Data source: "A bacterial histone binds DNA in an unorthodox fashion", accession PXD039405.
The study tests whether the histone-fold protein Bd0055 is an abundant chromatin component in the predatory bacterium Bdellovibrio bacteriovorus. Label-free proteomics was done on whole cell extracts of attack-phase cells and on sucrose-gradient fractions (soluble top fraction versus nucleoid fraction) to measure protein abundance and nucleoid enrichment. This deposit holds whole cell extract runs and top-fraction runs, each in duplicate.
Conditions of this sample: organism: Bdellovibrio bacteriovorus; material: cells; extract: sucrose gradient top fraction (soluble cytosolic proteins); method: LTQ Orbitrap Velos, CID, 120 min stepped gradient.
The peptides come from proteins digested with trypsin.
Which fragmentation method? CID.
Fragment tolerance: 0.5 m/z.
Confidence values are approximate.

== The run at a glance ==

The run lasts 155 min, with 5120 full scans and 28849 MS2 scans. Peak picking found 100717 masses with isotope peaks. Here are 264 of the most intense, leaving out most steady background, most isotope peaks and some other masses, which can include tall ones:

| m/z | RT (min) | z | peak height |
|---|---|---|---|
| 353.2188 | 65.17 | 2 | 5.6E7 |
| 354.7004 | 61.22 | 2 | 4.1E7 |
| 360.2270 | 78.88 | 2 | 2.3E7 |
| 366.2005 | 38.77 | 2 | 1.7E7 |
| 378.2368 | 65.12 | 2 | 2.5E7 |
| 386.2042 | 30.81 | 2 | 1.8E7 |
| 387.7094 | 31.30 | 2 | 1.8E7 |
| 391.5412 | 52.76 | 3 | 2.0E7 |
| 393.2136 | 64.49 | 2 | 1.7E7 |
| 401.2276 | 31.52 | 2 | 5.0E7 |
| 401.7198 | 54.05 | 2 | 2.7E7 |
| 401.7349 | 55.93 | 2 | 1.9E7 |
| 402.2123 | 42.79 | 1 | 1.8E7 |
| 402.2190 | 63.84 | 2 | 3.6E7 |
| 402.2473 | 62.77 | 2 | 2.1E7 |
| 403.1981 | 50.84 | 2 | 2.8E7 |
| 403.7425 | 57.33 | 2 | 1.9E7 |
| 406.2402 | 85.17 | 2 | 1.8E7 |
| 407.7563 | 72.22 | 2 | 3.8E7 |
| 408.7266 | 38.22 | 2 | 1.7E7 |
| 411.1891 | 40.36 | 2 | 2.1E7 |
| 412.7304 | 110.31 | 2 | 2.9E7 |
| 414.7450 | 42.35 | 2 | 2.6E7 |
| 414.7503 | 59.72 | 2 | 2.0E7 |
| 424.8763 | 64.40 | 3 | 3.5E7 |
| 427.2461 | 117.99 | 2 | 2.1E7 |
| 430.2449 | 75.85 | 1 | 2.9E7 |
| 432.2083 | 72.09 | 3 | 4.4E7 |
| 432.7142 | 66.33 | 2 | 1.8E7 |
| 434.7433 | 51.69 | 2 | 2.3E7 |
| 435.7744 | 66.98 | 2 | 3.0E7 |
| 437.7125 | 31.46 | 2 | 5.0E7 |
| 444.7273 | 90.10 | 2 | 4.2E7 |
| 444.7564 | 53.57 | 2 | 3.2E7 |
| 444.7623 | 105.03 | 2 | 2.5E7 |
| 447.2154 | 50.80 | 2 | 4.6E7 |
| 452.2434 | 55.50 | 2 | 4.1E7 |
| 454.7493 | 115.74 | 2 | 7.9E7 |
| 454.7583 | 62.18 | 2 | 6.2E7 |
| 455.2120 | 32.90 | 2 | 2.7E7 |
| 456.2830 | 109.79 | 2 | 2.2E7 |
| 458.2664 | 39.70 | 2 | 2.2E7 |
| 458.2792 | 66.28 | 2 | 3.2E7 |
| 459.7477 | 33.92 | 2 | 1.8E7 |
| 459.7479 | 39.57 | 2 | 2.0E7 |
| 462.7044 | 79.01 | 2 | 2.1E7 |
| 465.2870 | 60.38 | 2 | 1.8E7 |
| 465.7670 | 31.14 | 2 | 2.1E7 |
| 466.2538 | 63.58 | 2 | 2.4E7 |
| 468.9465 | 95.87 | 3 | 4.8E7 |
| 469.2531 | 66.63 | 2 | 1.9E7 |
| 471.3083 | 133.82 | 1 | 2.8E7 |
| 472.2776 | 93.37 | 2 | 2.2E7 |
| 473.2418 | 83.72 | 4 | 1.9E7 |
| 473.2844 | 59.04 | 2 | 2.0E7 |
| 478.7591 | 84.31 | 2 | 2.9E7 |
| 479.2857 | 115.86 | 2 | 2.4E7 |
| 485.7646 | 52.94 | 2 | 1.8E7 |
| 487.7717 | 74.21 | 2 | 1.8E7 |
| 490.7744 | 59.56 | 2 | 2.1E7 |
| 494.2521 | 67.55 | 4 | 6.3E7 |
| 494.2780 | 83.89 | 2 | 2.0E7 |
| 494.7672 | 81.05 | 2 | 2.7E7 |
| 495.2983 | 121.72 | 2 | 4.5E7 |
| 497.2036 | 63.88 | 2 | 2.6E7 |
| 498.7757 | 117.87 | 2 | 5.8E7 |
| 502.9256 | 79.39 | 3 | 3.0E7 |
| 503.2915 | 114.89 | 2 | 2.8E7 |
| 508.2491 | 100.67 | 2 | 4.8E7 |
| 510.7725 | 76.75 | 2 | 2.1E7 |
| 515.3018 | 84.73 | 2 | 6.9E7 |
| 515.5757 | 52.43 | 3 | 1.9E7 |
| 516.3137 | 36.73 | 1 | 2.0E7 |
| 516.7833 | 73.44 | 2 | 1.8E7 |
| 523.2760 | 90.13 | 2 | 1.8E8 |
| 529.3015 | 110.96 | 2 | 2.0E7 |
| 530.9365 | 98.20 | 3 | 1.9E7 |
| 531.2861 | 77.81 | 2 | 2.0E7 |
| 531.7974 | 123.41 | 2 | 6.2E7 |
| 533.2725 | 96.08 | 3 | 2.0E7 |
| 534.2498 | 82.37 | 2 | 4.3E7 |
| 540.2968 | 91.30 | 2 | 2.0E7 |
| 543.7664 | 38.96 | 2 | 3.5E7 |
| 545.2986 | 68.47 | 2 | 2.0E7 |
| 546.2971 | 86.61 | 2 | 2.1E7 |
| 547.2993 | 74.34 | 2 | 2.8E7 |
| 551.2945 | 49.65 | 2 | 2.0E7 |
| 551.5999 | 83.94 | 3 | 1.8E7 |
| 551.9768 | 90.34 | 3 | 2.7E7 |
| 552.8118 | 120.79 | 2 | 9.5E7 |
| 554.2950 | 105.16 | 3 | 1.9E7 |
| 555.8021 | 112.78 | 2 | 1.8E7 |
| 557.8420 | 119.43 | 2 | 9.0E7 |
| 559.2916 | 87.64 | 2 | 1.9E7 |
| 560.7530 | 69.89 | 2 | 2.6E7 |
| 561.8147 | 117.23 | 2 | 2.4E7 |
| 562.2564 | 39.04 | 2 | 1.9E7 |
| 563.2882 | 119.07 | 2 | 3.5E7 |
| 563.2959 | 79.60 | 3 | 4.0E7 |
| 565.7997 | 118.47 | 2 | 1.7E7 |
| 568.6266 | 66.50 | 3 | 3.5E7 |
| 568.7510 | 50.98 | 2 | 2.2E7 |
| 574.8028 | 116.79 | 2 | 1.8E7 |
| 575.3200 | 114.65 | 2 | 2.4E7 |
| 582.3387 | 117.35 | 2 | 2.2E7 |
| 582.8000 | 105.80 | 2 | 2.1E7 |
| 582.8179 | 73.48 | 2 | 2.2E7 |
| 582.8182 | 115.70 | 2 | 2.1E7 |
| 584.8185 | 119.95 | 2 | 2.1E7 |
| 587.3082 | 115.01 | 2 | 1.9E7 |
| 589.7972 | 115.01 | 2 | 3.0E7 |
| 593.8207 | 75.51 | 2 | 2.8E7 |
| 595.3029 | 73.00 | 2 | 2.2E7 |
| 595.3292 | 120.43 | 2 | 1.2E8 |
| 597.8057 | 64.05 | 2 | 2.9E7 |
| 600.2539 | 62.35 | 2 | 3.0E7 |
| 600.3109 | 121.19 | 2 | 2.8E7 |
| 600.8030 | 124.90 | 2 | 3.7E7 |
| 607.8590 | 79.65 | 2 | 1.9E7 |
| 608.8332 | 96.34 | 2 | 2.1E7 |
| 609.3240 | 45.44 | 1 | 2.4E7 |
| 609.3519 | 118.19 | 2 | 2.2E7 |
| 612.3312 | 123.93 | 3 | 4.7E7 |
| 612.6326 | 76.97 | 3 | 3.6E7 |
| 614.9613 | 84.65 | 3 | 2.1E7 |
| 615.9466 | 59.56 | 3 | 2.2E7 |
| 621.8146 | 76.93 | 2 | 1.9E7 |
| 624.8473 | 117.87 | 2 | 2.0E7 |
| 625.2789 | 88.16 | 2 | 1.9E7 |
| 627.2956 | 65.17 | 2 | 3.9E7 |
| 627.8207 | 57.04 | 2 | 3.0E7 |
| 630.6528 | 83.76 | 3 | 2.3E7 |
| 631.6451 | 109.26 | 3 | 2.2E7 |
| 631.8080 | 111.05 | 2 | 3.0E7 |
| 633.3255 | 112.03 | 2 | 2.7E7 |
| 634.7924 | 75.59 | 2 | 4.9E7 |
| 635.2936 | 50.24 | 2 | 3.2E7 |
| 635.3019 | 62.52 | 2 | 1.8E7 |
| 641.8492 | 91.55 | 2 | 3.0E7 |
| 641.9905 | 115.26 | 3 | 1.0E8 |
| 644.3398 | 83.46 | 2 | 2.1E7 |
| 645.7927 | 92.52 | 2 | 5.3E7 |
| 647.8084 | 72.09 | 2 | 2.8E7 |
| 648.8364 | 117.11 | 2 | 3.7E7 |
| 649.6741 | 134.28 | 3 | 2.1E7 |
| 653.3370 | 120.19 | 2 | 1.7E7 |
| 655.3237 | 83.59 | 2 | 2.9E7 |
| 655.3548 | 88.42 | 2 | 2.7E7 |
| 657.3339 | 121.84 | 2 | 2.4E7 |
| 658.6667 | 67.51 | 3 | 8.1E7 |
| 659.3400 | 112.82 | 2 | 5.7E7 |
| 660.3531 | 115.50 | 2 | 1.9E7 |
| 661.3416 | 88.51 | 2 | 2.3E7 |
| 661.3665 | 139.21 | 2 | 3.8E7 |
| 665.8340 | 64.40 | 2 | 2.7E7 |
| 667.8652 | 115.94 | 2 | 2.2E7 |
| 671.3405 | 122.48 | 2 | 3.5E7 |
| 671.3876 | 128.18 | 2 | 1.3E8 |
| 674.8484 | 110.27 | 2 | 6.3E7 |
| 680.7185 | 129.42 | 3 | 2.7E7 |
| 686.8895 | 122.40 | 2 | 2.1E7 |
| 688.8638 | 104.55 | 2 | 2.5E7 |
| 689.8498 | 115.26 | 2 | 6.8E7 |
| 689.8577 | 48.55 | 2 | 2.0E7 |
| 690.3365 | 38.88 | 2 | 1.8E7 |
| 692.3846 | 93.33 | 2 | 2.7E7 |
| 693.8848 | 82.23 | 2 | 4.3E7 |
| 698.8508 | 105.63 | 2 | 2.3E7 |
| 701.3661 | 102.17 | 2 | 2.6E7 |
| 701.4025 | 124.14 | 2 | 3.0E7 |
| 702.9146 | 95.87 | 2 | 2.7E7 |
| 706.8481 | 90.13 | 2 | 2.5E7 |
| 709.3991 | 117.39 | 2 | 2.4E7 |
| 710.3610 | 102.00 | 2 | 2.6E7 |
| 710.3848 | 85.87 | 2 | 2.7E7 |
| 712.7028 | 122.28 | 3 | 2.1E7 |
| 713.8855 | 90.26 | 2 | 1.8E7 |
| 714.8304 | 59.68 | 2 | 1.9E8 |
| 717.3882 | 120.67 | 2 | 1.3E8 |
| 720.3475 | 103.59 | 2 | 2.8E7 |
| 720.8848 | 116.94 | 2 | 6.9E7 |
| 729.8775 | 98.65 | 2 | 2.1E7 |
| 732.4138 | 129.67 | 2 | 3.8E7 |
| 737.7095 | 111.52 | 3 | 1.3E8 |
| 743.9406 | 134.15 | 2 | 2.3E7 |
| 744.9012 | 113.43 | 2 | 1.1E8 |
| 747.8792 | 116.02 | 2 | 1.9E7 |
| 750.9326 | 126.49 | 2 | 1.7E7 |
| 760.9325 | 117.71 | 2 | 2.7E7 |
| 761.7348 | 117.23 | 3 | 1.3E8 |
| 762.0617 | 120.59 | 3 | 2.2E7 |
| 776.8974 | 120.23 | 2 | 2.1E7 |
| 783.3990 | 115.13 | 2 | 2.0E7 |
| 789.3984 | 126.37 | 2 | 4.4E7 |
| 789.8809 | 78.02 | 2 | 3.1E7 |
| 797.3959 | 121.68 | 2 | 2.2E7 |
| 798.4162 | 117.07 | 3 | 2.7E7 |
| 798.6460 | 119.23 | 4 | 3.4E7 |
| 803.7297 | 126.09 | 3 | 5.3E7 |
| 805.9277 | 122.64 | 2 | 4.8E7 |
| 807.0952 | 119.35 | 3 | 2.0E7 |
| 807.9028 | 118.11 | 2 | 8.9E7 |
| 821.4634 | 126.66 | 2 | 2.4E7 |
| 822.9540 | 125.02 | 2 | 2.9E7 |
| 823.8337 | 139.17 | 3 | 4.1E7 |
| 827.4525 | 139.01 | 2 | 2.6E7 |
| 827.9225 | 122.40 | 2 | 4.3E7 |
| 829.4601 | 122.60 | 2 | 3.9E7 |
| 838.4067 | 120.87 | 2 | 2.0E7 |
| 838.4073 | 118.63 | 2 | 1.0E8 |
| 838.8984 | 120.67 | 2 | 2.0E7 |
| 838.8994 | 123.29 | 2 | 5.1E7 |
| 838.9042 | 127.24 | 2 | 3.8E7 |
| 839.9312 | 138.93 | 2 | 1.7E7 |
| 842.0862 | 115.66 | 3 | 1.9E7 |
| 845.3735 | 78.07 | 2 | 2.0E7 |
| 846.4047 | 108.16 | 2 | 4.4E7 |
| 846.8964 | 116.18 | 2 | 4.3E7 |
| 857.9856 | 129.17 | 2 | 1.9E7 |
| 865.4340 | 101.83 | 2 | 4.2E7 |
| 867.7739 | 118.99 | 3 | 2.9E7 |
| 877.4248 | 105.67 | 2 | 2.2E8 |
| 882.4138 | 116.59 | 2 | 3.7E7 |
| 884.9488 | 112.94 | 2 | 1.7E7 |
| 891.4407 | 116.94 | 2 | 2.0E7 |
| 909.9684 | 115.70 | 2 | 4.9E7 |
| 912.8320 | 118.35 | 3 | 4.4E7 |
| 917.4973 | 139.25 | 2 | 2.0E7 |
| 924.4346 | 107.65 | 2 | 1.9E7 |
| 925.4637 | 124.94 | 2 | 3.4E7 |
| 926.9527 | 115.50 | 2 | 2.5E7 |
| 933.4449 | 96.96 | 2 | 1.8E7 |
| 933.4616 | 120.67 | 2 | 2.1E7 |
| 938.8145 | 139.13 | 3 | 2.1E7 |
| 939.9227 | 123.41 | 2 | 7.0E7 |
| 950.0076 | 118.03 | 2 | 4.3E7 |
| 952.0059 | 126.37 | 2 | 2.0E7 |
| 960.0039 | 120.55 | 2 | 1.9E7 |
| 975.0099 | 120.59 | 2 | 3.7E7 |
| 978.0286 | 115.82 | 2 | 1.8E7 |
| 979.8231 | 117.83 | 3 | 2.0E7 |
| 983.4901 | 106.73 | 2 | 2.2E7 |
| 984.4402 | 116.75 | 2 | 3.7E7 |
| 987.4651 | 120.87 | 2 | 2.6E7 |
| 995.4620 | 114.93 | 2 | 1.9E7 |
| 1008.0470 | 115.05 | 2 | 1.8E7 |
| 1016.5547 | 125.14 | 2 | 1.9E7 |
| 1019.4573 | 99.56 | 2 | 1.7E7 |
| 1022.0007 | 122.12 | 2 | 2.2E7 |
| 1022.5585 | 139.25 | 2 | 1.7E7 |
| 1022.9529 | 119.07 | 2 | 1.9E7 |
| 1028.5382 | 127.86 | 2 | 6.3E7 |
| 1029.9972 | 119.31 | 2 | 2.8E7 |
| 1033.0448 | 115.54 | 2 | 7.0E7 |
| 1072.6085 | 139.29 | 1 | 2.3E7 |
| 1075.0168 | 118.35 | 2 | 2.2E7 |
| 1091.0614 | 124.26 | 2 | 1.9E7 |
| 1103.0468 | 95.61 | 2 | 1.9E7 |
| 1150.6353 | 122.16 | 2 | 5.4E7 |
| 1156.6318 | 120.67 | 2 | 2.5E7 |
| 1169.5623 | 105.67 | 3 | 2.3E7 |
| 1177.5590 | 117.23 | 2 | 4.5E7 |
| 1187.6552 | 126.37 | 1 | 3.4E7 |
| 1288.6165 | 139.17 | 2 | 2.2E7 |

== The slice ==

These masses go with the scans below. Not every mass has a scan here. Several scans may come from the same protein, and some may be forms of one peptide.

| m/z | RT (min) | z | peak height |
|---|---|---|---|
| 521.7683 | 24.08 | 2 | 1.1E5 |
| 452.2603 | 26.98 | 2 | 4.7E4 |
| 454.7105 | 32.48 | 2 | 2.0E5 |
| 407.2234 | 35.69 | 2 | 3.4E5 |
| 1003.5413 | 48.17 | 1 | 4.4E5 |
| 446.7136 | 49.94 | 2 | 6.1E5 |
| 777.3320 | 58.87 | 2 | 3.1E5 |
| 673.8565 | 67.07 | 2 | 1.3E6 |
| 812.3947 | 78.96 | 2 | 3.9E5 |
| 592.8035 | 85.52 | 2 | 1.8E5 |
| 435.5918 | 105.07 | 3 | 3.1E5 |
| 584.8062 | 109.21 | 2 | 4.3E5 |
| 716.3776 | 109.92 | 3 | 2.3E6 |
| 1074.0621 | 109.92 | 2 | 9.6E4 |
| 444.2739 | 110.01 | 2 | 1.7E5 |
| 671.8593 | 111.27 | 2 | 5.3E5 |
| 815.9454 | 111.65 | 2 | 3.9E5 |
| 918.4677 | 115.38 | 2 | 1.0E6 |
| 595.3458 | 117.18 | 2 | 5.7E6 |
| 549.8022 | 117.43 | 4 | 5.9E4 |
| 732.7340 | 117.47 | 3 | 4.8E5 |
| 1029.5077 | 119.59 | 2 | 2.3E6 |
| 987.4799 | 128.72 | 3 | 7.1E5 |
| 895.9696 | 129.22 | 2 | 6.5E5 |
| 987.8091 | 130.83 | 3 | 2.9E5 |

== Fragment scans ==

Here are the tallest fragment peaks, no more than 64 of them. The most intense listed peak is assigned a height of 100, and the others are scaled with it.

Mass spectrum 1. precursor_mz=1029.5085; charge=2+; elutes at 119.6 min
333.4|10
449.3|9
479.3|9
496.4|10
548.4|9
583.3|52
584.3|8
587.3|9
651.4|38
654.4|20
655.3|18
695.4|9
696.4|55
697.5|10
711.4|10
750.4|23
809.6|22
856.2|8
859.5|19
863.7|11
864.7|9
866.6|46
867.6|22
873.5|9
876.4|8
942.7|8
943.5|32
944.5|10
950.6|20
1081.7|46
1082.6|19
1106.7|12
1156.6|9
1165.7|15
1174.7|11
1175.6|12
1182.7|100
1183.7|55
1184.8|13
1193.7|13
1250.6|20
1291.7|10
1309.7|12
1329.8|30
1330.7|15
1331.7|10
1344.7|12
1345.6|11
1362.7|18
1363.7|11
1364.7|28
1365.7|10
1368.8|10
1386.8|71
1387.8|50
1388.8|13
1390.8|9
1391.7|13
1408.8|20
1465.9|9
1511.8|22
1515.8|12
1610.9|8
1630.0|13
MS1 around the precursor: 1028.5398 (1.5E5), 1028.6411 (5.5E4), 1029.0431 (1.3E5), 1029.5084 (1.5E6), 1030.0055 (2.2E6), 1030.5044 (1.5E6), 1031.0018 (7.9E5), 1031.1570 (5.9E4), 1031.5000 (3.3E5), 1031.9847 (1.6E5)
Peak assignments: 333.4 (y3); 479.3 (y4-NH3); 496.4 (y4); 583.3 (y5); 584.3 (y5 13C); 654.4 (b6-H2O); 696.4 (y6); 697.5 (y6 13C); 711.4 (b7-H2O); 809.6 (y7); 859.5 (b8-NH3); 866.6 (y8); 867.6 (y8 13C); 876.4 (b8); 950.6 (y9-NH3); 1081.7 (y10); 1082.6 (y10 13C); 1165.7 (y11-NH3); 1175.6 (b11-NH3); 1182.7 (y11); 1183.7 (y11 13C); 1329.8 (y12); 1330.7 (y12 13C); 1344.7 (b13-H2O); 1362.7 (b13); 1363.7 (b13 13C); 1368.8 (y13-H2O); 1386.8 (y13); 1387.8 (y13 13C); 1515.8 (y14); 1630.0 (y15)
First choice: EALDNEGFTNTGILSYSVK
Estimated probability: 0.99

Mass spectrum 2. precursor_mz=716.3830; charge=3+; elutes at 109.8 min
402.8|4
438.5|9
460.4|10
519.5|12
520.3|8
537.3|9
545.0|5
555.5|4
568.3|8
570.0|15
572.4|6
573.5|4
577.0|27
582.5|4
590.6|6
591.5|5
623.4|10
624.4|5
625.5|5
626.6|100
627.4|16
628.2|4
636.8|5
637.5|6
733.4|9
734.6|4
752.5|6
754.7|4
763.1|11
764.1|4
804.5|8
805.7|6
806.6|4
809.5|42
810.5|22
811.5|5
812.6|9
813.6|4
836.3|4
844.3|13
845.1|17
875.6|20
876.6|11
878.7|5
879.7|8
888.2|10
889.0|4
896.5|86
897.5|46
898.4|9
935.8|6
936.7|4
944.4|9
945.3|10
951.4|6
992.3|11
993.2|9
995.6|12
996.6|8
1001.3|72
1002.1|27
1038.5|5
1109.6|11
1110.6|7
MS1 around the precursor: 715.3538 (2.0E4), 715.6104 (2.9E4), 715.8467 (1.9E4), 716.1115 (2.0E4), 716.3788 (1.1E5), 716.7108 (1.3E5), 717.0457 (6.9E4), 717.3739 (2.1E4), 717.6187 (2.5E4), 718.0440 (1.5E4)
Peak assignments: 402.8 (b8++); 438.5 (b9++); 460.4 (y4); 537.3 (b5); 555.5 (y10++); 577.0 (b11++); 623.4 (y5); 624.4 (y5 13C); 626.6 (b12++); 733.4 (b7); 752.5 (y6); 763.1 (b15++); 804.5 (b8); 809.5 (y7); 810.5 (y7 13C); 844.3 (b16++); 875.6 (b9); 876.6 (b9 13C); 888.2 (b17++); 896.5 (y8); 897.5 (y8 13C); 944.4 (b18++); 995.6 (y9); 996.6 (y9 13C); 1001.3 (b19++); 1109.6 (y10); 1110.6 (y10 13C)
First choice: AHTNLPVAAYNVSGEYSLIK
Estimated probability: 0.90

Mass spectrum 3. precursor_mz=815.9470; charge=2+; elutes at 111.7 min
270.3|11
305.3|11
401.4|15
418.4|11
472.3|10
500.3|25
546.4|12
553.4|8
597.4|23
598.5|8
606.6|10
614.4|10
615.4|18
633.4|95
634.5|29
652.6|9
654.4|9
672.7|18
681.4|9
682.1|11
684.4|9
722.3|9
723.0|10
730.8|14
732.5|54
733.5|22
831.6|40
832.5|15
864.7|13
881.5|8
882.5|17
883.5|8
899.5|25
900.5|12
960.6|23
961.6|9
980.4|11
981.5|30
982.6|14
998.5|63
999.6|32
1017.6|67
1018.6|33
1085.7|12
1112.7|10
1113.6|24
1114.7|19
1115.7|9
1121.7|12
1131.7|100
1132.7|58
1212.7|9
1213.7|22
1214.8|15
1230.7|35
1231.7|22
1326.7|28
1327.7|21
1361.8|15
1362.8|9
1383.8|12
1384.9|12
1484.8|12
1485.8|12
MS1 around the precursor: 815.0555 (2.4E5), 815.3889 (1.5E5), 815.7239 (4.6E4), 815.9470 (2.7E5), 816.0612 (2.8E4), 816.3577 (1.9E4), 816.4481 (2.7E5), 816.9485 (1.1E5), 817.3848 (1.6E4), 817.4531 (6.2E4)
Peak assignments: 270.3 (b3); 305.3 (y3); 401.4 (b4); 418.4 (y4); 472.3 (a5); 500.3 (b5); 546.4 (y5); 597.4 (b6-NH3); 598.5 (b6-NH3 13C); 614.4 (b6); 615.4 (y6-H2O); 633.4 (y6); 634.5 (y6 13C); 654.4 (b7-NH3); 681.4 (y13++); 732.5 (y7); 733.5 (y7 13C); 831.6 (y8); 832.5 (y8 13C); 881.5 (b9-H2O); 882.5 (b9-NH3); 883.5 (b9-NH3 13C); 899.5 (b9); 900.5 (b9 13C); 960.6 (y9); 961.6 (y9 13C); 981.5 (b10-NH3); 982.6 (b10-NH3 13C); 998.5 (b10); 999.6 (b10 13C); 1017.6 (y10); 1018.6 (y10 13C); 1085.7 (b11); 1113.6 (y11-H2O); 1131.7 (y11); 1132.7 (y11 13C); 1212.7 (y12-H2O); 1213.7 (b12 or y12-NH3); 1230.7 (y12); 1231.7 (y12 13C); 1326.7 (b13); 1327.7 (b13 13C); 1361.8 (y13); 1362.8 (y13 13C); 1383.8 (b14); 1384.9 (b14 13C); 1484.8 (b15); 1485.8 (b15 13C)
First choice: GLVMVNGEVVSQLGTK
Estimated probability: 0.99

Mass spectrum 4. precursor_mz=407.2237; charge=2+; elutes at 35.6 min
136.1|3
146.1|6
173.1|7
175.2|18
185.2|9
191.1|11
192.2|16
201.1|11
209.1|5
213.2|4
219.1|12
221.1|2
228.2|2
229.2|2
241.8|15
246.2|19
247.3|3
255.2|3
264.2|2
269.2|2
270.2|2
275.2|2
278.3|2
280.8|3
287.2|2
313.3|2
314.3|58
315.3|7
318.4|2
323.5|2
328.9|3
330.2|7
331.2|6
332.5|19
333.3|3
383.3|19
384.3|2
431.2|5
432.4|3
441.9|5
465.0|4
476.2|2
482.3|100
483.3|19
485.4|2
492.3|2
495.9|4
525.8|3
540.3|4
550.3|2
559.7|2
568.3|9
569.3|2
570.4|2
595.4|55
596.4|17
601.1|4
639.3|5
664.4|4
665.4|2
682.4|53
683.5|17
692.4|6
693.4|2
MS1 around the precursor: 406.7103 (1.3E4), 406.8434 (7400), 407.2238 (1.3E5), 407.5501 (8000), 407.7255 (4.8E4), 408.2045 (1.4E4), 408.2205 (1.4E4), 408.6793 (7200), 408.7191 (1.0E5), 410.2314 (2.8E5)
Peak assignments: 175.2 (y1); 191.1 (a2); 201.1 (b2-H2O); 219.1 (b2); 241.8 (y4++); 246.2 (y2); 314.3 (b3-H2O); 383.3 (y3); 384.3 (y3 13C); 431.2 (b4); 482.3 (y4); 483.3 (y4 13C); 540.3 (a5); 568.3 (b5); 569.3 (b5 13C); 595.4 (y5); 596.4 (y5 13C); 639.3 (b6); 664.4 (y6-H2O); 682.4 (y6); 683.5 (y6 13C)
First choice: MSLVHAR
Estimated probability: 0.99

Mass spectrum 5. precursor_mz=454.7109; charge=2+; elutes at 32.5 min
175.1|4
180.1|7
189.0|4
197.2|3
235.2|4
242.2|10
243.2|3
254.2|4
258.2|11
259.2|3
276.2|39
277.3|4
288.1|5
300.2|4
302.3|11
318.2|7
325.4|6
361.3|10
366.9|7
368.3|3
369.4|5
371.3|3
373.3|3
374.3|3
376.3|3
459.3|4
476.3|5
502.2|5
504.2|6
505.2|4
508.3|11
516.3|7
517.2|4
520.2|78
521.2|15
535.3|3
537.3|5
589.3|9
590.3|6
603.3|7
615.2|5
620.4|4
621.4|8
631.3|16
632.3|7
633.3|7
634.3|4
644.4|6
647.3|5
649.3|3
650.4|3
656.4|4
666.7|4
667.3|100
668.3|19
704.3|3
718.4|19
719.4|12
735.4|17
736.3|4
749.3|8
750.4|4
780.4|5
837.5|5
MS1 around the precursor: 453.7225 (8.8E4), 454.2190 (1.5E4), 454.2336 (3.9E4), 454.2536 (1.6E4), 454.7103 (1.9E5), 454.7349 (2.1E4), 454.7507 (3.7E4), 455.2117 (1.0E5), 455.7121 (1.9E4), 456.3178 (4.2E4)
Peak assignments: 175.1 (y1); 242.2 (b3); 258.2 (y2-H2O); 276.2 (y2); 476.3 (a5); 502.2 (y4-H2O); 504.2 (b5); 520.2 (y4); 521.2 (y4 13C); 615.2 (b6-H2O); 633.3 (b6); 649.3 (y5-H2O); 667.3 (y5); 668.3 (y5 13C); 780.4 (y6)
First choice: AGIM[Oxidation]DETR
Estimated probability: 0.99

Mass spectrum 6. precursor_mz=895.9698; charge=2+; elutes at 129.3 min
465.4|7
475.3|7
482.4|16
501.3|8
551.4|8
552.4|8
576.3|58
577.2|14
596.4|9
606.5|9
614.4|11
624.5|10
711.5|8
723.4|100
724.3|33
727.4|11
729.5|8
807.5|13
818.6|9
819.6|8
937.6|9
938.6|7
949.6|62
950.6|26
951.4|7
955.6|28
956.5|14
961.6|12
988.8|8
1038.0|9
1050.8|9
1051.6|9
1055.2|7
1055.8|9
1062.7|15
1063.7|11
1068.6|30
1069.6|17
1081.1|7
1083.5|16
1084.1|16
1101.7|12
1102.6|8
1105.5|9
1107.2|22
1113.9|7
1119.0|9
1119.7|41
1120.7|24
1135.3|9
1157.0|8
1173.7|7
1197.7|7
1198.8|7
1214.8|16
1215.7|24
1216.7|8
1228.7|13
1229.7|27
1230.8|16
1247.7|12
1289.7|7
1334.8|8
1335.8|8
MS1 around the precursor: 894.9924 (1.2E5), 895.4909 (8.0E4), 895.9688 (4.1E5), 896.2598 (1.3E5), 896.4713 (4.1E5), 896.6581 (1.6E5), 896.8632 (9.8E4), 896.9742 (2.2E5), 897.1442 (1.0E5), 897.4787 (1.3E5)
Peak assignments: 475.3 (y4); 551.4 (y10-H2O++); 576.3 (y5); 577.2 (y5 13C); 624.5 (y11++); 723.4 (y6); 724.3 (y6 13C); 729.5 (b7); 937.6 (b9-H2O); 949.6 (y8); 950.6 (y8 13C); 955.6 (b9); 956.5 (b9 13C); 1062.7 (y9); 1063.7 (y9 13C); 1068.6 (b10); 1069.6 (b10 13C); 1101.7 (y10-H2O); 1119.7 (y10); 1120.7 (y10 13C); 1197.7 (b11-H2O); 1215.7 (b11); 1216.7 (b11 13C); 1229.7 (y11-H2O); 1230.8 (y11-H2O 13C); 1247.7 (y11); 1334.8 (y12); 1335.8 (y12 13C)
First choice: LDIDSQGLLLFTQDGR
Estimated probability: 0.99

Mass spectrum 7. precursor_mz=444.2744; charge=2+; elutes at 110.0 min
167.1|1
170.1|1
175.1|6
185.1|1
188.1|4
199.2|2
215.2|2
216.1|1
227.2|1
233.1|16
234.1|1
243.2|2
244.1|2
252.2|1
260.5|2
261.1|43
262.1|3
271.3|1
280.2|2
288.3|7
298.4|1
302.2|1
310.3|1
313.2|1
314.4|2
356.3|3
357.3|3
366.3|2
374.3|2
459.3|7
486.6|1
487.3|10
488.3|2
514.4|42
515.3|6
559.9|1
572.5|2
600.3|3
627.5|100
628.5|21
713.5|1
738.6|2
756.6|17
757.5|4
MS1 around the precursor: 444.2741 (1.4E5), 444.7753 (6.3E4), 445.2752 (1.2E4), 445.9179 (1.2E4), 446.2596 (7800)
Peak assignments: 175.1 (y1); 233.1 (a2); 261.1 (b2); 288.3 (y2); 314.4 (y5++); 356.3 (b3-H2O); 459.3 (a4); 487.3 (b4); 488.3 (b4 13C); 514.4 (y4); 515.3 (y4 13C); 600.3 (b5); 627.5 (y5); 628.5 (y5 13C); 738.6 (y6-H2O); 756.6 (y6); 757.5 (y6 13C)
First choice: MELIIIR
Estimated probability: 0.99

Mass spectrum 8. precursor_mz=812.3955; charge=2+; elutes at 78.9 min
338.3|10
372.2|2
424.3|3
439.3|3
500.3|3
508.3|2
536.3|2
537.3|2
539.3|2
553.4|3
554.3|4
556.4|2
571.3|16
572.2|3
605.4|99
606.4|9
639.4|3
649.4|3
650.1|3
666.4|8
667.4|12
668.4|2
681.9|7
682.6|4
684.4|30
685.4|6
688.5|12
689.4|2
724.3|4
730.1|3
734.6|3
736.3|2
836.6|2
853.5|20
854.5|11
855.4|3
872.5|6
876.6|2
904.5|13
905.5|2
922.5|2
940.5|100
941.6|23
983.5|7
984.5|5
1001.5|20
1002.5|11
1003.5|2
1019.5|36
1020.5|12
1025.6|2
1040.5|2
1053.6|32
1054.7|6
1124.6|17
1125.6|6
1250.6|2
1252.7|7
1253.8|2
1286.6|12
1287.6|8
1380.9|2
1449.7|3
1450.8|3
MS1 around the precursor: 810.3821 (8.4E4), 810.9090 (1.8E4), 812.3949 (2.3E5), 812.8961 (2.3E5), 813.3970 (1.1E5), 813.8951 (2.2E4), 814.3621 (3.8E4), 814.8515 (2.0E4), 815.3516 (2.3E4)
Peak assignments: 338.3 (y2); 372.2 (b3); 500.3 (b4); 508.3 (y4); 553.4 (b5-H2O); 554.3 (b5-NH3); 571.3 (b5); 572.2 (b5 13C); 605.4 (y5); 606.4 (y5 13C); 666.4 (b6-H2O); 667.4 (b6-NH3); 668.4 (b6-NH3 13C); 684.4 (b6); 685.4 (b6 13C); 853.5 (y7); 854.5 (y7 13C); 872.5 (b8); 922.5 (y8-H2O); 940.5 (y8); 941.6 (y8 13C); 1001.5 (b9-H2O); 1019.5 (b9); 1020.5 (b9 13C); 1053.6 (y9); 1054.7 (y9 13C); 1124.6 (y10); 1125.6 (y10 13C); 1252.7 (y11); 1253.8 (y11 13C); 1286.6 (b12); 1287.6 (b12 13C); 1449.7 (b13); 1450.8 (b13 13C)
First choice: DQQQAISTM[Oxidation]PGIYR
Estimated probability: 0.99

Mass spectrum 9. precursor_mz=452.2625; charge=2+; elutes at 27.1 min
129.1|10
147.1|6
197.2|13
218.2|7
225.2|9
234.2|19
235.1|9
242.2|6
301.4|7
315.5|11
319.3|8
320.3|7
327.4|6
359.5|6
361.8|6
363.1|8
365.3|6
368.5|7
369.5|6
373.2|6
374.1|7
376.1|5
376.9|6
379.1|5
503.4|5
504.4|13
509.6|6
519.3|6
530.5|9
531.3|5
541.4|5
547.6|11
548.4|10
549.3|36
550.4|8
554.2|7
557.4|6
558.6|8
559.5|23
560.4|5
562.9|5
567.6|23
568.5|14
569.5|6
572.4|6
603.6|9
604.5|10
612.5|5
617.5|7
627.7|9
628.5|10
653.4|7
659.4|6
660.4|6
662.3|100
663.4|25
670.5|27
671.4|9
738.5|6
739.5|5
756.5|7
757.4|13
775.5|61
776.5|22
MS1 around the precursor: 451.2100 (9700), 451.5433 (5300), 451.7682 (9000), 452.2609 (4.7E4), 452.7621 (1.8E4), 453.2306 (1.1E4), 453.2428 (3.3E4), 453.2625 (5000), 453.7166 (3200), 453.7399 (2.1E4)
Peak assignments: 129.1 (y1-H2O); 147.1 (y1); 225.2 (b2-NH3); 234.2 (y2); 242.2 (b2); 327.4 (a3); 363.1 (y3); 541.4 (b5); 549.3 (y5); 550.4 (y5 13C); 653.4 (b6-NH3); 662.3 (y6); 663.4 (y6 13C); 670.5 (b6); 671.4 (b6 13C); 757.4 (b7); 775.5 (y7); 776.5 (y7 13C)
First choice: KIIGEESK
Estimated probability: 0.99

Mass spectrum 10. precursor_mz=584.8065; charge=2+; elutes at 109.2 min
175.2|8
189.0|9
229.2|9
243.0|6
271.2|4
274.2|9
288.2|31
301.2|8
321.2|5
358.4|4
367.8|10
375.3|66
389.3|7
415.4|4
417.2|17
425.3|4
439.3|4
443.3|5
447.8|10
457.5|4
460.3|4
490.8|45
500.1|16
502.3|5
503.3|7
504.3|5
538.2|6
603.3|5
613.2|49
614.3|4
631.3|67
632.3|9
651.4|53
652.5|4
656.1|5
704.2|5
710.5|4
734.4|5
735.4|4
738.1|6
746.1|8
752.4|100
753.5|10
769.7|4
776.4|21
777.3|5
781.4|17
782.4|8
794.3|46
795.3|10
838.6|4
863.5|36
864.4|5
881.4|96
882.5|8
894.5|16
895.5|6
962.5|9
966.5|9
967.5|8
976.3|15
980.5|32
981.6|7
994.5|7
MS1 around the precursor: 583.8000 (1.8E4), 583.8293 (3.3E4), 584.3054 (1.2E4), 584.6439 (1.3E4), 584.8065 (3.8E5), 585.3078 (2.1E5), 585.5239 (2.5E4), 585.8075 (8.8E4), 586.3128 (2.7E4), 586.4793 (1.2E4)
Peak assignments: 175.2 (y1); 189.0 (b2); 271.2 (y2-NH3); 288.2 (y2); 367.8 (y6-H2O++); 375.3 (y3); 389.3 (a4); 417.2 (b4); 490.8 (y8++); 538.2 (y4); 603.3 (a6); 613.2 (b6-H2O); 614.3 (b6-H2O 13C); 631.3 (b6); 632.3 (b6 13C); 651.4 (y5); 652.5 (y5 13C); 734.4 (y6-H2O); 752.4 (y6); 753.5 (y6 13C); 776.4 (b7-H2O); 777.3 (b7-H2O 13C); 794.3 (b7); 795.3 (b7 13C); 863.5 (b8-H2O or y7-H2O); 881.4 (y7); 882.5 (y7 13C); 962.5 (y8-H2O); 966.5 (a9); 980.5 (y8); 981.6 (y8 13C); 994.5 (b9)
First choice: GMVETLYSIR
Estimated probability: 0.99

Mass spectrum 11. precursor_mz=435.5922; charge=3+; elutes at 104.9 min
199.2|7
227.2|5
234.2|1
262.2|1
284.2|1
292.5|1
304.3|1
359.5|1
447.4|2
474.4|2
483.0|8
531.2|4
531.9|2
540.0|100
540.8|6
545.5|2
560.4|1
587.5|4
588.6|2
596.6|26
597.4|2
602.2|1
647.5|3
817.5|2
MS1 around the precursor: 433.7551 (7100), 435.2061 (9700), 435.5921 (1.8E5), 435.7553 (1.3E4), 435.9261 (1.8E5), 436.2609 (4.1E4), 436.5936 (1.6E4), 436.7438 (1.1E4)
Peak assignments: 199.2 (a2); 227.2 (b2); 483.0 (y9++); 540.0 (y10++); 587.5 (y11-H2O++); 596.6 (y11++); 647.5 (y6); 817.5 (y8)
First choice: LLNFGLSLDGKK
Estimated probability: 0.99

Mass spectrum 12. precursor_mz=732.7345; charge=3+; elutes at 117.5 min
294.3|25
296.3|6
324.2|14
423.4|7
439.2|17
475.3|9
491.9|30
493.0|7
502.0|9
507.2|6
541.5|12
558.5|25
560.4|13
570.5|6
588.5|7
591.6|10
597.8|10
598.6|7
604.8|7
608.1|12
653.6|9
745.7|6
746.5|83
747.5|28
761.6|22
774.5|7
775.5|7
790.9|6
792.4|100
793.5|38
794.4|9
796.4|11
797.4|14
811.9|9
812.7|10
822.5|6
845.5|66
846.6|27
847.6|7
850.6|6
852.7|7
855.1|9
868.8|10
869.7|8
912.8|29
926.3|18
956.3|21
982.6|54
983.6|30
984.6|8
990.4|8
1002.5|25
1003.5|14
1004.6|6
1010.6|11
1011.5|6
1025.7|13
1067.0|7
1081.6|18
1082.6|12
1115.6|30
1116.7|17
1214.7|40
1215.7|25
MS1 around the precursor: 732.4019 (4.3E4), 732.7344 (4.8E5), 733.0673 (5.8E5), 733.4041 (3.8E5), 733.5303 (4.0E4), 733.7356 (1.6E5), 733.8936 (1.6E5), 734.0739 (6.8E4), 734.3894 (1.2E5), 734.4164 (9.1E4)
Peak assignments: 423.4 (y8++); 475.3 (y4); 491.9 (y9++); 541.5 (y10++); 558.5 (b9++); 570.5 (y5-H2O); 588.5 (y5); 597.8 (y11++); 608.1 (b10++); 746.5 (y7); 747.5 (y7 13C); 761.6 (b13++); 774.5 (b6-H2O); 792.4 (b6); 793.5 (b6 13C); 845.5 (y8); 846.6 (y8 13C); 852.7 (b15-H2O++); 926.3 (b16++); 956.3 (y17++); 982.6 (y9); 983.6 (y9 13C); 1002.5 (b8); 1003.5 (b8 13C); 1025.7 (b18++); 1081.6 (y10); 1082.6 (y10 13C); 1115.6 (b9); 1116.7 (b9 13C); 1214.7 (b10); 1215.7 (b10 13C)
First choice: ERPFFDPLIVHVASIEQAK
Estimated probability: 0.99

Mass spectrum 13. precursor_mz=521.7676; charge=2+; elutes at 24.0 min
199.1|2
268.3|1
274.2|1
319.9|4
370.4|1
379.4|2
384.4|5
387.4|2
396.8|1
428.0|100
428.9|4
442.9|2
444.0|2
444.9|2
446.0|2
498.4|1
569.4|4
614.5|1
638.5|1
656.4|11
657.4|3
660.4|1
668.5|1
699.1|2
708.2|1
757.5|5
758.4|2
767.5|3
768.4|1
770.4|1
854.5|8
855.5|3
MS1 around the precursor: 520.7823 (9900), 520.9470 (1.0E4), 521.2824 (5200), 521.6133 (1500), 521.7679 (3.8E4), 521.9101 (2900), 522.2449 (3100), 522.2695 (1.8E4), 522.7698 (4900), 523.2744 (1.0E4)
Peak assignments: 274.2 (y2); 319.9 (y6-H2O++); 379.4 (y7++); 387.4 (b4); 428.0 (y8++); 498.4 (y4); 569.4 (y5); 656.4 (y6); 657.4 (y6 13C); 757.5 (y7); 758.4 (y7 13C); 854.5 (y8); 855.5 (y8 13C)
First choice: TSPTSASHVR
Estimated probability: 0.99

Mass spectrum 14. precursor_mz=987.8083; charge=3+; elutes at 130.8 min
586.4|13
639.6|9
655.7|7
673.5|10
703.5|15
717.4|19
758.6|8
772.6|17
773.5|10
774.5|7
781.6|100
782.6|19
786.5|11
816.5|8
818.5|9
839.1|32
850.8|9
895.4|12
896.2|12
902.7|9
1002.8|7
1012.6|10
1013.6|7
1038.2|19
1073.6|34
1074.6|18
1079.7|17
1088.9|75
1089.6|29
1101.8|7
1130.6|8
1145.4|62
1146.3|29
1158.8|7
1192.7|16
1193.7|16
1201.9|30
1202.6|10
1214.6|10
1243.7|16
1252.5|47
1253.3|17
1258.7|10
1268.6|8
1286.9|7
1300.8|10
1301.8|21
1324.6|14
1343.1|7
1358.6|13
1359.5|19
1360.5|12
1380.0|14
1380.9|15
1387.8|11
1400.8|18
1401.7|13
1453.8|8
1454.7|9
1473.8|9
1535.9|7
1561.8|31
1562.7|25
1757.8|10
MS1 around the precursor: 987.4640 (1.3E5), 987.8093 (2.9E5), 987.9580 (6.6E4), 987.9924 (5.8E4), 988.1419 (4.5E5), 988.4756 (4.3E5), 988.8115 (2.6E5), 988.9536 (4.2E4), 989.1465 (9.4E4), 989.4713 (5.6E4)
Peak assignments: 673.5 (b6); 703.5 (y7); 758.6 (a7); 772.6 (y15-H2O++); 781.6 (y15++); 786.5 (b7); 818.5 (y8); 839.1 (y16++); 895.4 (y17++); 1002.8 (b9); 1012.6 (y10); 1013.6 (y10 13C); 1038.2 (y20++); 1073.6 (a10); 1079.7 (y21-H2O++); 1088.9 (y21++); 1101.8 (b10); 1145.4 (y22++); 1158.8 (b22++); 1192.7 (y23-H2O++); 1201.9 (y23++); 1214.6 (y12); 1252.5 (y24++); 1301.8 (y13 or y25++); 1359.5 (y26++); 1380.0 (b26++); 1400.8 (b13); 1401.7 (b13 13C); 1561.8 (y15); 1562.7 (y15 13C)
First choice: FPDVTLITDVALDPYSSDGHDGVVEN[Deamidated]GK
Estimated probability: 0.90

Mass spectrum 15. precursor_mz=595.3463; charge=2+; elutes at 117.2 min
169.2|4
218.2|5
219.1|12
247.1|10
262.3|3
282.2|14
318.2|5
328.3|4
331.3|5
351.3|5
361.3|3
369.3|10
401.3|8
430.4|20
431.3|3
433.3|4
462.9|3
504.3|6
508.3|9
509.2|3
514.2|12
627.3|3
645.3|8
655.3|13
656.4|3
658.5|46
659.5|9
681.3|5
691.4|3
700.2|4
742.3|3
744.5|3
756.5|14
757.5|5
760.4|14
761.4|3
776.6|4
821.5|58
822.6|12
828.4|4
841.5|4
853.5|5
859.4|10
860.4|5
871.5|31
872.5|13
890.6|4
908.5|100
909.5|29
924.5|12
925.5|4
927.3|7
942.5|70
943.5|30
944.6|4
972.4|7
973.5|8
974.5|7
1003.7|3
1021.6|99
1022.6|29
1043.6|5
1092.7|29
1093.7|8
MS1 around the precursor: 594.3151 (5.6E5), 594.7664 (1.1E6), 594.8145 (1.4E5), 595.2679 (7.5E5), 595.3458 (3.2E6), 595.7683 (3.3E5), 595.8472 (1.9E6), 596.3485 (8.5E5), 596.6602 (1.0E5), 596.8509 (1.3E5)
Peak assignments: 169.2 (b2); 218.2 (y2); 282.2 (b3); 331.3 (y3); 351.3 (b4-H2O); 369.3 (b4); 430.4 (y4); 431.3 (y4 13C); 504.3 (a5); 627.3 (b6-H2O); 645.3 (b6); 658.5 (y6); 659.5 (y6 13C); 760.4 (b7); 761.4 (b7 13C); 821.5 (y7); 822.6 (y7 13C); 841.5 (b8-H2O); 859.4 (b8); 860.4 (b8 13C); 890.6 (y8-H2O); 908.5 (y8); 909.5 (y8 13C); 972.4 (b9); 1003.7 (y9-H2O); 1021.6 (y9); 1022.6 (y9 13C); 1043.6 (b10); 1092.7 (y10); 1093.7 (y10 13C)
First choice: PALSYLDVIAK
Estimated probability: 0.99

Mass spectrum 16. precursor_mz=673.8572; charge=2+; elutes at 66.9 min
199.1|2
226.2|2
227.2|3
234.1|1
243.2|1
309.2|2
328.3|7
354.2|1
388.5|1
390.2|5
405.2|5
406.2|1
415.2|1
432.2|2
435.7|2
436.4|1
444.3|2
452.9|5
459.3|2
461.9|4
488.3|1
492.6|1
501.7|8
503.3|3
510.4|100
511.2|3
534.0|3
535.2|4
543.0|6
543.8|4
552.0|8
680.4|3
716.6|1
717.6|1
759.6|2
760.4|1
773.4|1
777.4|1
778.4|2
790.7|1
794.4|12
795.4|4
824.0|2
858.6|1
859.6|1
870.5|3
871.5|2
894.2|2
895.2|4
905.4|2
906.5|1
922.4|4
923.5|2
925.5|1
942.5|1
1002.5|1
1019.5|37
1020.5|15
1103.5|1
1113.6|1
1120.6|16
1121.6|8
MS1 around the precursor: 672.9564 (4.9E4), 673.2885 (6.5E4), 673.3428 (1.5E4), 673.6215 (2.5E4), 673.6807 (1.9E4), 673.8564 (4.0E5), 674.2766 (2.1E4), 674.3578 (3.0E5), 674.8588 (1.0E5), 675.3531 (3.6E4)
Peak assignments: 199.1 (a2); 227.2 (b2); 328.3 (b3); 405.2 (y4); 406.2 (y4 13C); 461.9 (y8++); 501.7 (y9-H2O++ or y9-NH3++); 510.4 (y9++); 680.4 (y6); 794.4 (y7); 795.4 (b7); 905.4 (y8-NH3); 906.5 (y8-NH3 13C); 922.4 (y8); 923.5 (y8 13C); 1019.5 (y9); 1020.5 (y9 13C); 1120.6 (y10); 1121.6 (y10 13C)
First choice: LITPQNQFGNSK
Estimated probability: 0.99

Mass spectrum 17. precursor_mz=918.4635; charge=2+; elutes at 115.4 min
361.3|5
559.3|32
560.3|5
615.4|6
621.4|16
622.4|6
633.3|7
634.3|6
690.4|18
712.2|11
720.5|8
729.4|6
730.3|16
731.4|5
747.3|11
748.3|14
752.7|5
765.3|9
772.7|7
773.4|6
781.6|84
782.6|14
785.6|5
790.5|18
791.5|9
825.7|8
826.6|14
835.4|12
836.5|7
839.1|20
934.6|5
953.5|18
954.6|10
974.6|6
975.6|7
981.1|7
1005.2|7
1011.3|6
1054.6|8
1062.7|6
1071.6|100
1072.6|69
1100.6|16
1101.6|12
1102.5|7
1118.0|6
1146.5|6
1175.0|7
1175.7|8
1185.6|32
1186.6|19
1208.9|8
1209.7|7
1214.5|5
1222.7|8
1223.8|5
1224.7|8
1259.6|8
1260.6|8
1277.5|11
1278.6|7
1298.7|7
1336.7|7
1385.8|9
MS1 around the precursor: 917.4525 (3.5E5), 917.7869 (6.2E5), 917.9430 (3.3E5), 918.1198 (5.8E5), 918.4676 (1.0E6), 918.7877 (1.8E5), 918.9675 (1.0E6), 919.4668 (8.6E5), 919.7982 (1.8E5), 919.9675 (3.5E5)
Peak assignments: 361.3 (y3); 559.3 (y5); 560.3 (y5 13C); 633.3 (b6-H2O); 690.4 (y6); 747.3 (b7-H2O); 748.3 (b7-NH3); 765.3 (b7); 974.6 (y9); 1054.6 (y10-NH3); 1071.6 (y10); 1072.6 (y10 13C); 1146.5 (b11); 1185.6 (y11); 1186.6 (y11 13C); 1259.6 (b12-H2O); 1260.6 (b12-NH3); 1277.5 (b12); 1278.6 (b12 13C); 1298.7 (y12); 1385.8 (y13)
First choice: YGTESLNPNGLMPTTLK
Estimated probability: 0.99

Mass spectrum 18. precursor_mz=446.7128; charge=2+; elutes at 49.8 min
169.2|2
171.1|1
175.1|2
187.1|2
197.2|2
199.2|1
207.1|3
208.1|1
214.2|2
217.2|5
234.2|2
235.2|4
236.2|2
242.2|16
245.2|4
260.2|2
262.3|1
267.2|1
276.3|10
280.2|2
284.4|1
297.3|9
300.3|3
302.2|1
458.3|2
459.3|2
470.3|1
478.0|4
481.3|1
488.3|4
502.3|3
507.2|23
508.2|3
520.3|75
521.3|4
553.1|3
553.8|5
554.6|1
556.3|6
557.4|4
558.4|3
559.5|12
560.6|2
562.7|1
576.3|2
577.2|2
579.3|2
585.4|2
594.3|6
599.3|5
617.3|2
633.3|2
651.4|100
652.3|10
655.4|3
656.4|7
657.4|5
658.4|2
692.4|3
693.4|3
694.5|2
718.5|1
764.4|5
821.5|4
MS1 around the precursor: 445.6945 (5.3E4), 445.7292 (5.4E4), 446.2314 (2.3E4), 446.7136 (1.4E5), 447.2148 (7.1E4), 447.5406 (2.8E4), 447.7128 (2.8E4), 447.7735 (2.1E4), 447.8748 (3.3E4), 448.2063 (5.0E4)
Compared with scan 5, this peptide measures about 16.00 Da lighter. Shared peaks include that scan's b3, y1, y2 and y4. Shifted by that mass: scan 5's b5 to 488.3, y5 to 651.4, y6 to 764.4.
Peak assignments: 175.1 (y1); 242.2 (b3); 276.3 (y2); 488.3 (b5); 502.3 (y4-H2O); 520.3 (y4); 521.3 (y4 13C); 599.3 (b6-H2O); 651.4 (y5); 652.3 (y5 13C); 764.4 (y6); 821.5 (y7)
First choice: AGIMDETR
Estimated probability: 0.99

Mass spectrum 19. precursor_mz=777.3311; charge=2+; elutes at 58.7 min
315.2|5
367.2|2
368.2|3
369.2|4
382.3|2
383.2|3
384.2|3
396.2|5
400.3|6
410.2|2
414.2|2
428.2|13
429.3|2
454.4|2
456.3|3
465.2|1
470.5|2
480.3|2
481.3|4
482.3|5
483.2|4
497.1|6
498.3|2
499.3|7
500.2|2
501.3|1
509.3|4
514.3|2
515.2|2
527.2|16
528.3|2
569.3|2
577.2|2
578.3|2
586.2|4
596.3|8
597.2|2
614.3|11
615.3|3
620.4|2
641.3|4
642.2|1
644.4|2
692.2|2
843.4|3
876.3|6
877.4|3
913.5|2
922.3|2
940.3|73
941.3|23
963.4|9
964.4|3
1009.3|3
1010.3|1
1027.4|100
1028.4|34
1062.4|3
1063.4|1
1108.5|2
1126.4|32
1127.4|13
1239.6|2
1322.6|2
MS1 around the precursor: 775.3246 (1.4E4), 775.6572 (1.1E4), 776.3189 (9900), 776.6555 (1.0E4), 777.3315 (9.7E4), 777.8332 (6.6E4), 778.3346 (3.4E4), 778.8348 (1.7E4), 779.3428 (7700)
Peak assignments: 315.2 (b4); 400.3 (a5); 410.2 (b5-H2O); 428.2 (b5); 429.3 (b5 13C); 499.3 (a6); 509.3 (b6-H2O); 514.3 (y9++); 527.2 (b6); 528.3 (b6 13C); 596.3 (b7-H2O); 597.2 (b7-H2O 13C); 614.3 (b7); 615.3 (b7 13C); 641.3 (y5); 642.2 (y5 13C); 843.4 (y7); 922.3 (y8-H2O); 940.3 (y8); 941.3 (y8 13C); 1009.3 (y9-H2O); 1027.4 (y9); 1028.4 (y9 13C); 1108.5 (y10-H2O); 1126.4 (y10); 1127.4 (y10 13C)
First choice: AGADIVSPSDM[Oxidation]M[Oxidation]DGR
Estimated probability: 0.99

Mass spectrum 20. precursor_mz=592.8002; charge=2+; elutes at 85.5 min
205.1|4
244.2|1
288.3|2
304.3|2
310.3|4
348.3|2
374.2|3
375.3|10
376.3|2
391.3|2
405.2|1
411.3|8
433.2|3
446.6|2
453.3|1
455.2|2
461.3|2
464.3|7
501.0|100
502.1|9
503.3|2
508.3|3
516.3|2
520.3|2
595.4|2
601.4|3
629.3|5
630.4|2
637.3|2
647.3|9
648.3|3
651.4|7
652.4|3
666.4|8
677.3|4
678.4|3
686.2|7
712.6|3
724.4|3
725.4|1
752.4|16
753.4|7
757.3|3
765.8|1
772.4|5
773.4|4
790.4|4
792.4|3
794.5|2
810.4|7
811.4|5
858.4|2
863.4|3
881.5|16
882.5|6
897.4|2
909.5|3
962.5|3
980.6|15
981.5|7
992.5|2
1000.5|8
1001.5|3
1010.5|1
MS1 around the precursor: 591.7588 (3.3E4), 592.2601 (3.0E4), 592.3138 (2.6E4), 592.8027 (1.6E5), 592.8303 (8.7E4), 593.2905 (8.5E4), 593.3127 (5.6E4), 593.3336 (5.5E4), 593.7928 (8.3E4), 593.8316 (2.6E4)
Relative to scan 10, this peptide measures about 15.99 Da heavier. The peaks in common include that scan's y2, y3, y5, y6, y7 and y8. Shifted by that mass: scan 10's b2 to 205.1, b4 to 433.2, b6 to 647.3, b7 to 810.4, b9 to 1010.5.
Peak assignments: 205.1 (b2); 288.3 (y2); 304.3 (b3); 375.3 (y3); 376.3 (y3 13C); 433.2 (b4); 516.3 (b5-H2O); 629.3 (b6-H2O); 630.4 (b6-H2O 13C); 647.3 (b6); 648.3 (b6 13C); 651.4 (y5); 652.4 (y5 13C); 752.4 (y6); 753.4 (y6 13C); 792.4 (b7-H2O); 810.4 (b7); 811.4 (b7 13C); 863.4 (y7-H2O); 881.5 (y7); 882.5 (y7 13C); 897.4 (b8); 962.5 (y8-H2O); 980.6 (y8); 981.5 (y8 13C); 1010.5 (b9)
First choice: GM[Oxidation]VETLYSIR
Estimated probability: 0.99

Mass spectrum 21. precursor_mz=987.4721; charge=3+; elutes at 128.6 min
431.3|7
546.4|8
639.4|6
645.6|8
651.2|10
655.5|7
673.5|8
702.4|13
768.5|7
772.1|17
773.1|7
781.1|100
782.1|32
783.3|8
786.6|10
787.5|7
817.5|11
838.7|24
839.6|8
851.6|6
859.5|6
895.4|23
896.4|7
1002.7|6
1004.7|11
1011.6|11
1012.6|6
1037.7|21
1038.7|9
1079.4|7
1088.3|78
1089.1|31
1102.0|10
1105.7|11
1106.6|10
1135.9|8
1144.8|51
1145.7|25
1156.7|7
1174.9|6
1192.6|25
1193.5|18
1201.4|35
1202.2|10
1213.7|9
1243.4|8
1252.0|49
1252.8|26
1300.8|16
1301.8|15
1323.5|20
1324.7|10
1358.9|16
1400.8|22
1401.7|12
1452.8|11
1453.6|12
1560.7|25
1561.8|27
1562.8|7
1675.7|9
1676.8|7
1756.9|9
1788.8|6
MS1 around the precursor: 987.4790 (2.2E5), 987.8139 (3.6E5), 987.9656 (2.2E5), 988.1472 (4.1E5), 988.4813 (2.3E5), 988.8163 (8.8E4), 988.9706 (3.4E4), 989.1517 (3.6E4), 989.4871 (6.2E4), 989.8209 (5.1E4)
Relative to scan 14, the neutral mass is about 1.01 Da lighter. Shared peaks include that scan's b7, b9, b13, y16++, y17++, y20++, y23++ and y24++.
Peak assignments: 431.3 (a4); 546.4 (y5); 651.2 (y13++); 655.5 (b6-H2O); 673.5 (b6); 702.4 (y7); 768.5 (b7-H2O); 772.1 (y15-H2O++); 781.1 (y15++); 786.6 (b7); 817.5 (y8); 838.7 (y16++); 859.5 (a8); 895.4 (y17++); 1002.7 (b9); 1011.6 (y10); 1012.6 (y10 13C); 1037.7 (y20++); 1088.3 (y21++); 1144.8 (y22++); 1201.4 (y23++); 1213.7 (y12); 1252.0 (y24++); 1300.8 (y13); 1301.8 (y13 13C); 1358.9 (y26++); 1400.8 (b13); 1401.7 (b13 13C); 1560.7 (y15); 1561.8 (y15 13C); 1675.7 (y16); 1676.8 (y16 13C); 1788.8 (y17)
First choice: FPDVTLITDVALDPYSSDGHDGVVENGK
Estimated probability: 0.90

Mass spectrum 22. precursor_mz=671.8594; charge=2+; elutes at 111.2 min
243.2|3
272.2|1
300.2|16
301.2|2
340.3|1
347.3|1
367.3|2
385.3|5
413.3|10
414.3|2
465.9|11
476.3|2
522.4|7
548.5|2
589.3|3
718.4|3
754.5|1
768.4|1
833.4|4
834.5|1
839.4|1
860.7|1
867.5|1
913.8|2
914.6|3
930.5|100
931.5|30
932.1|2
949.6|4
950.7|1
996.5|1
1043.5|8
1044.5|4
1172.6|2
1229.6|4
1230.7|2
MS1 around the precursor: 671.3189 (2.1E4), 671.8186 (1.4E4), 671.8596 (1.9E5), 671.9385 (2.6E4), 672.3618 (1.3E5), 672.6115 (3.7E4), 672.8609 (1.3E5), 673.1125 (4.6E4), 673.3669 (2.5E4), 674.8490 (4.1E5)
Peak assignments: 243.2 (y2-NH3); 300.2 (b3); 347.3 (y3); 385.3 (a4); 413.3 (b4); 414.3 (b4 13C); 465.9 (y8++); 476.3 (y4); 522.4 (y9++); 589.3 (y5); 718.4 (y6); 833.4 (y7); 834.5 (y7 13C); 867.5 (b8); 930.5 (y8); 931.5 (y8 13C); 996.5 (b9); 1043.5 (y9); 1044.5 (y9 13C); 1229.6 (y11); 1230.7 (y11 13C)
First choice: IGELPDEIESIK
Estimated probability: 0.99

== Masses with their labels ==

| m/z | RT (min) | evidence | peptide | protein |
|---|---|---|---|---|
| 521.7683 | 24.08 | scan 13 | TSPTSASHVR | Threonylcarbamoyl-AMP synthase (Q6MQW0) |
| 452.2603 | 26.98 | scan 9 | KIIGEESK | rsuA2 |
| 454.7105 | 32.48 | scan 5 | AGIM[Oxidation]DETR | hemB |
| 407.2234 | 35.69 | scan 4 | MSLVHAR | hemB |
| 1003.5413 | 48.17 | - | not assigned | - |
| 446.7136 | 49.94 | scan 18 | AGIMDETR | hemB |
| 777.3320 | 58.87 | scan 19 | AGADIVSPSDM[Oxidation]M[Oxidation]DGR | hemB |
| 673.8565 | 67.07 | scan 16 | LITPQNQFGNSK | rsuA2 |
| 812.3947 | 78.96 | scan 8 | DQQQAISTM[Oxidation]PGIYR | hemB |
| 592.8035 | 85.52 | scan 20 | GM[Oxidation]VETLYSIR | hemB |
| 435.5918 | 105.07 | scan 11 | LLNFGLSLDGKK | rsuA2 |
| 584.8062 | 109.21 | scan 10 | GMVETLYSIR | hemB |
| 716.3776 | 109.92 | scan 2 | AHTNLPVAAYNVSGEYSLIK | hemB |
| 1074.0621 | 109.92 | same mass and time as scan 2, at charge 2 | AHTNLPVAAYNVSGEYSLIK | hemB |
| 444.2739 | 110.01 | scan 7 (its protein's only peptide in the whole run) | MELIIIR | sixA (rests on one peptide) |
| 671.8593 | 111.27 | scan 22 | IGELPDEIESIK | Threonylcarbamoyl-AMP synthase (Q6MQW0) |
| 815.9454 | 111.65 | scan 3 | GLVMVNGEVVSQLGTK | rsuA2 |
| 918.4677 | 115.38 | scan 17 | YGTESLNPNGLMPTTLK | hemB |
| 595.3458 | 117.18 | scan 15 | PALSYLDVIAK | hemB |
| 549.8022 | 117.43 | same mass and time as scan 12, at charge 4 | ERPFFDPLIVHVASIEQAK | Threonylcarbamoyl-AMP synthase (Q6MQW0) |
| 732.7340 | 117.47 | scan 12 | ERPFFDPLIVHVASIEQAK | Threonylcarbamoyl-AMP synthase (Q6MQW0) |
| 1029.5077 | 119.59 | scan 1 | EALDNEGFTNTGILSYSVK | hemB |
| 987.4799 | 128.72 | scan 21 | FPDVTLITDVALDPYSSDGHDGVVENGK | hemB |
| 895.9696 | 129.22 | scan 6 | LDIDSQGLLLFTQDGR | rsuA2 |
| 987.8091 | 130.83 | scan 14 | FPDVTLITDVALDPYSSDGHDGVVEN[Deamidated]GK | hemB |

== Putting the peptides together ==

- Scans 1, 2, 4, 5, 8, 10, 14, 15, 17, 18, 19, 20 and 21: 10 peptides of Delta-aminolevulinic acid dehydratase (hemB, Q6MHU2). These scans cover residues 53-66, 101-117, 123-150, 163-184, 190-208, 262-272, 275-294 and 299-316 of its 340 residues.
- Scans 3, 6, 9, 11 and 16: 5 peptides of Pseudouridylate synthase (rsuA2, Q6MLP0). These scans cover residues 31-46, 92-103, 120-135, 139-146 and 166-177 of its 245 residues.
- Scans 12, 13 and 22: 3 peptides of Threonylcarbamoyl-AMP synthase (Bd0344, Q6MQW0). These scans cover residues 49-67, 142-151 and 257-268 of its 338 residues.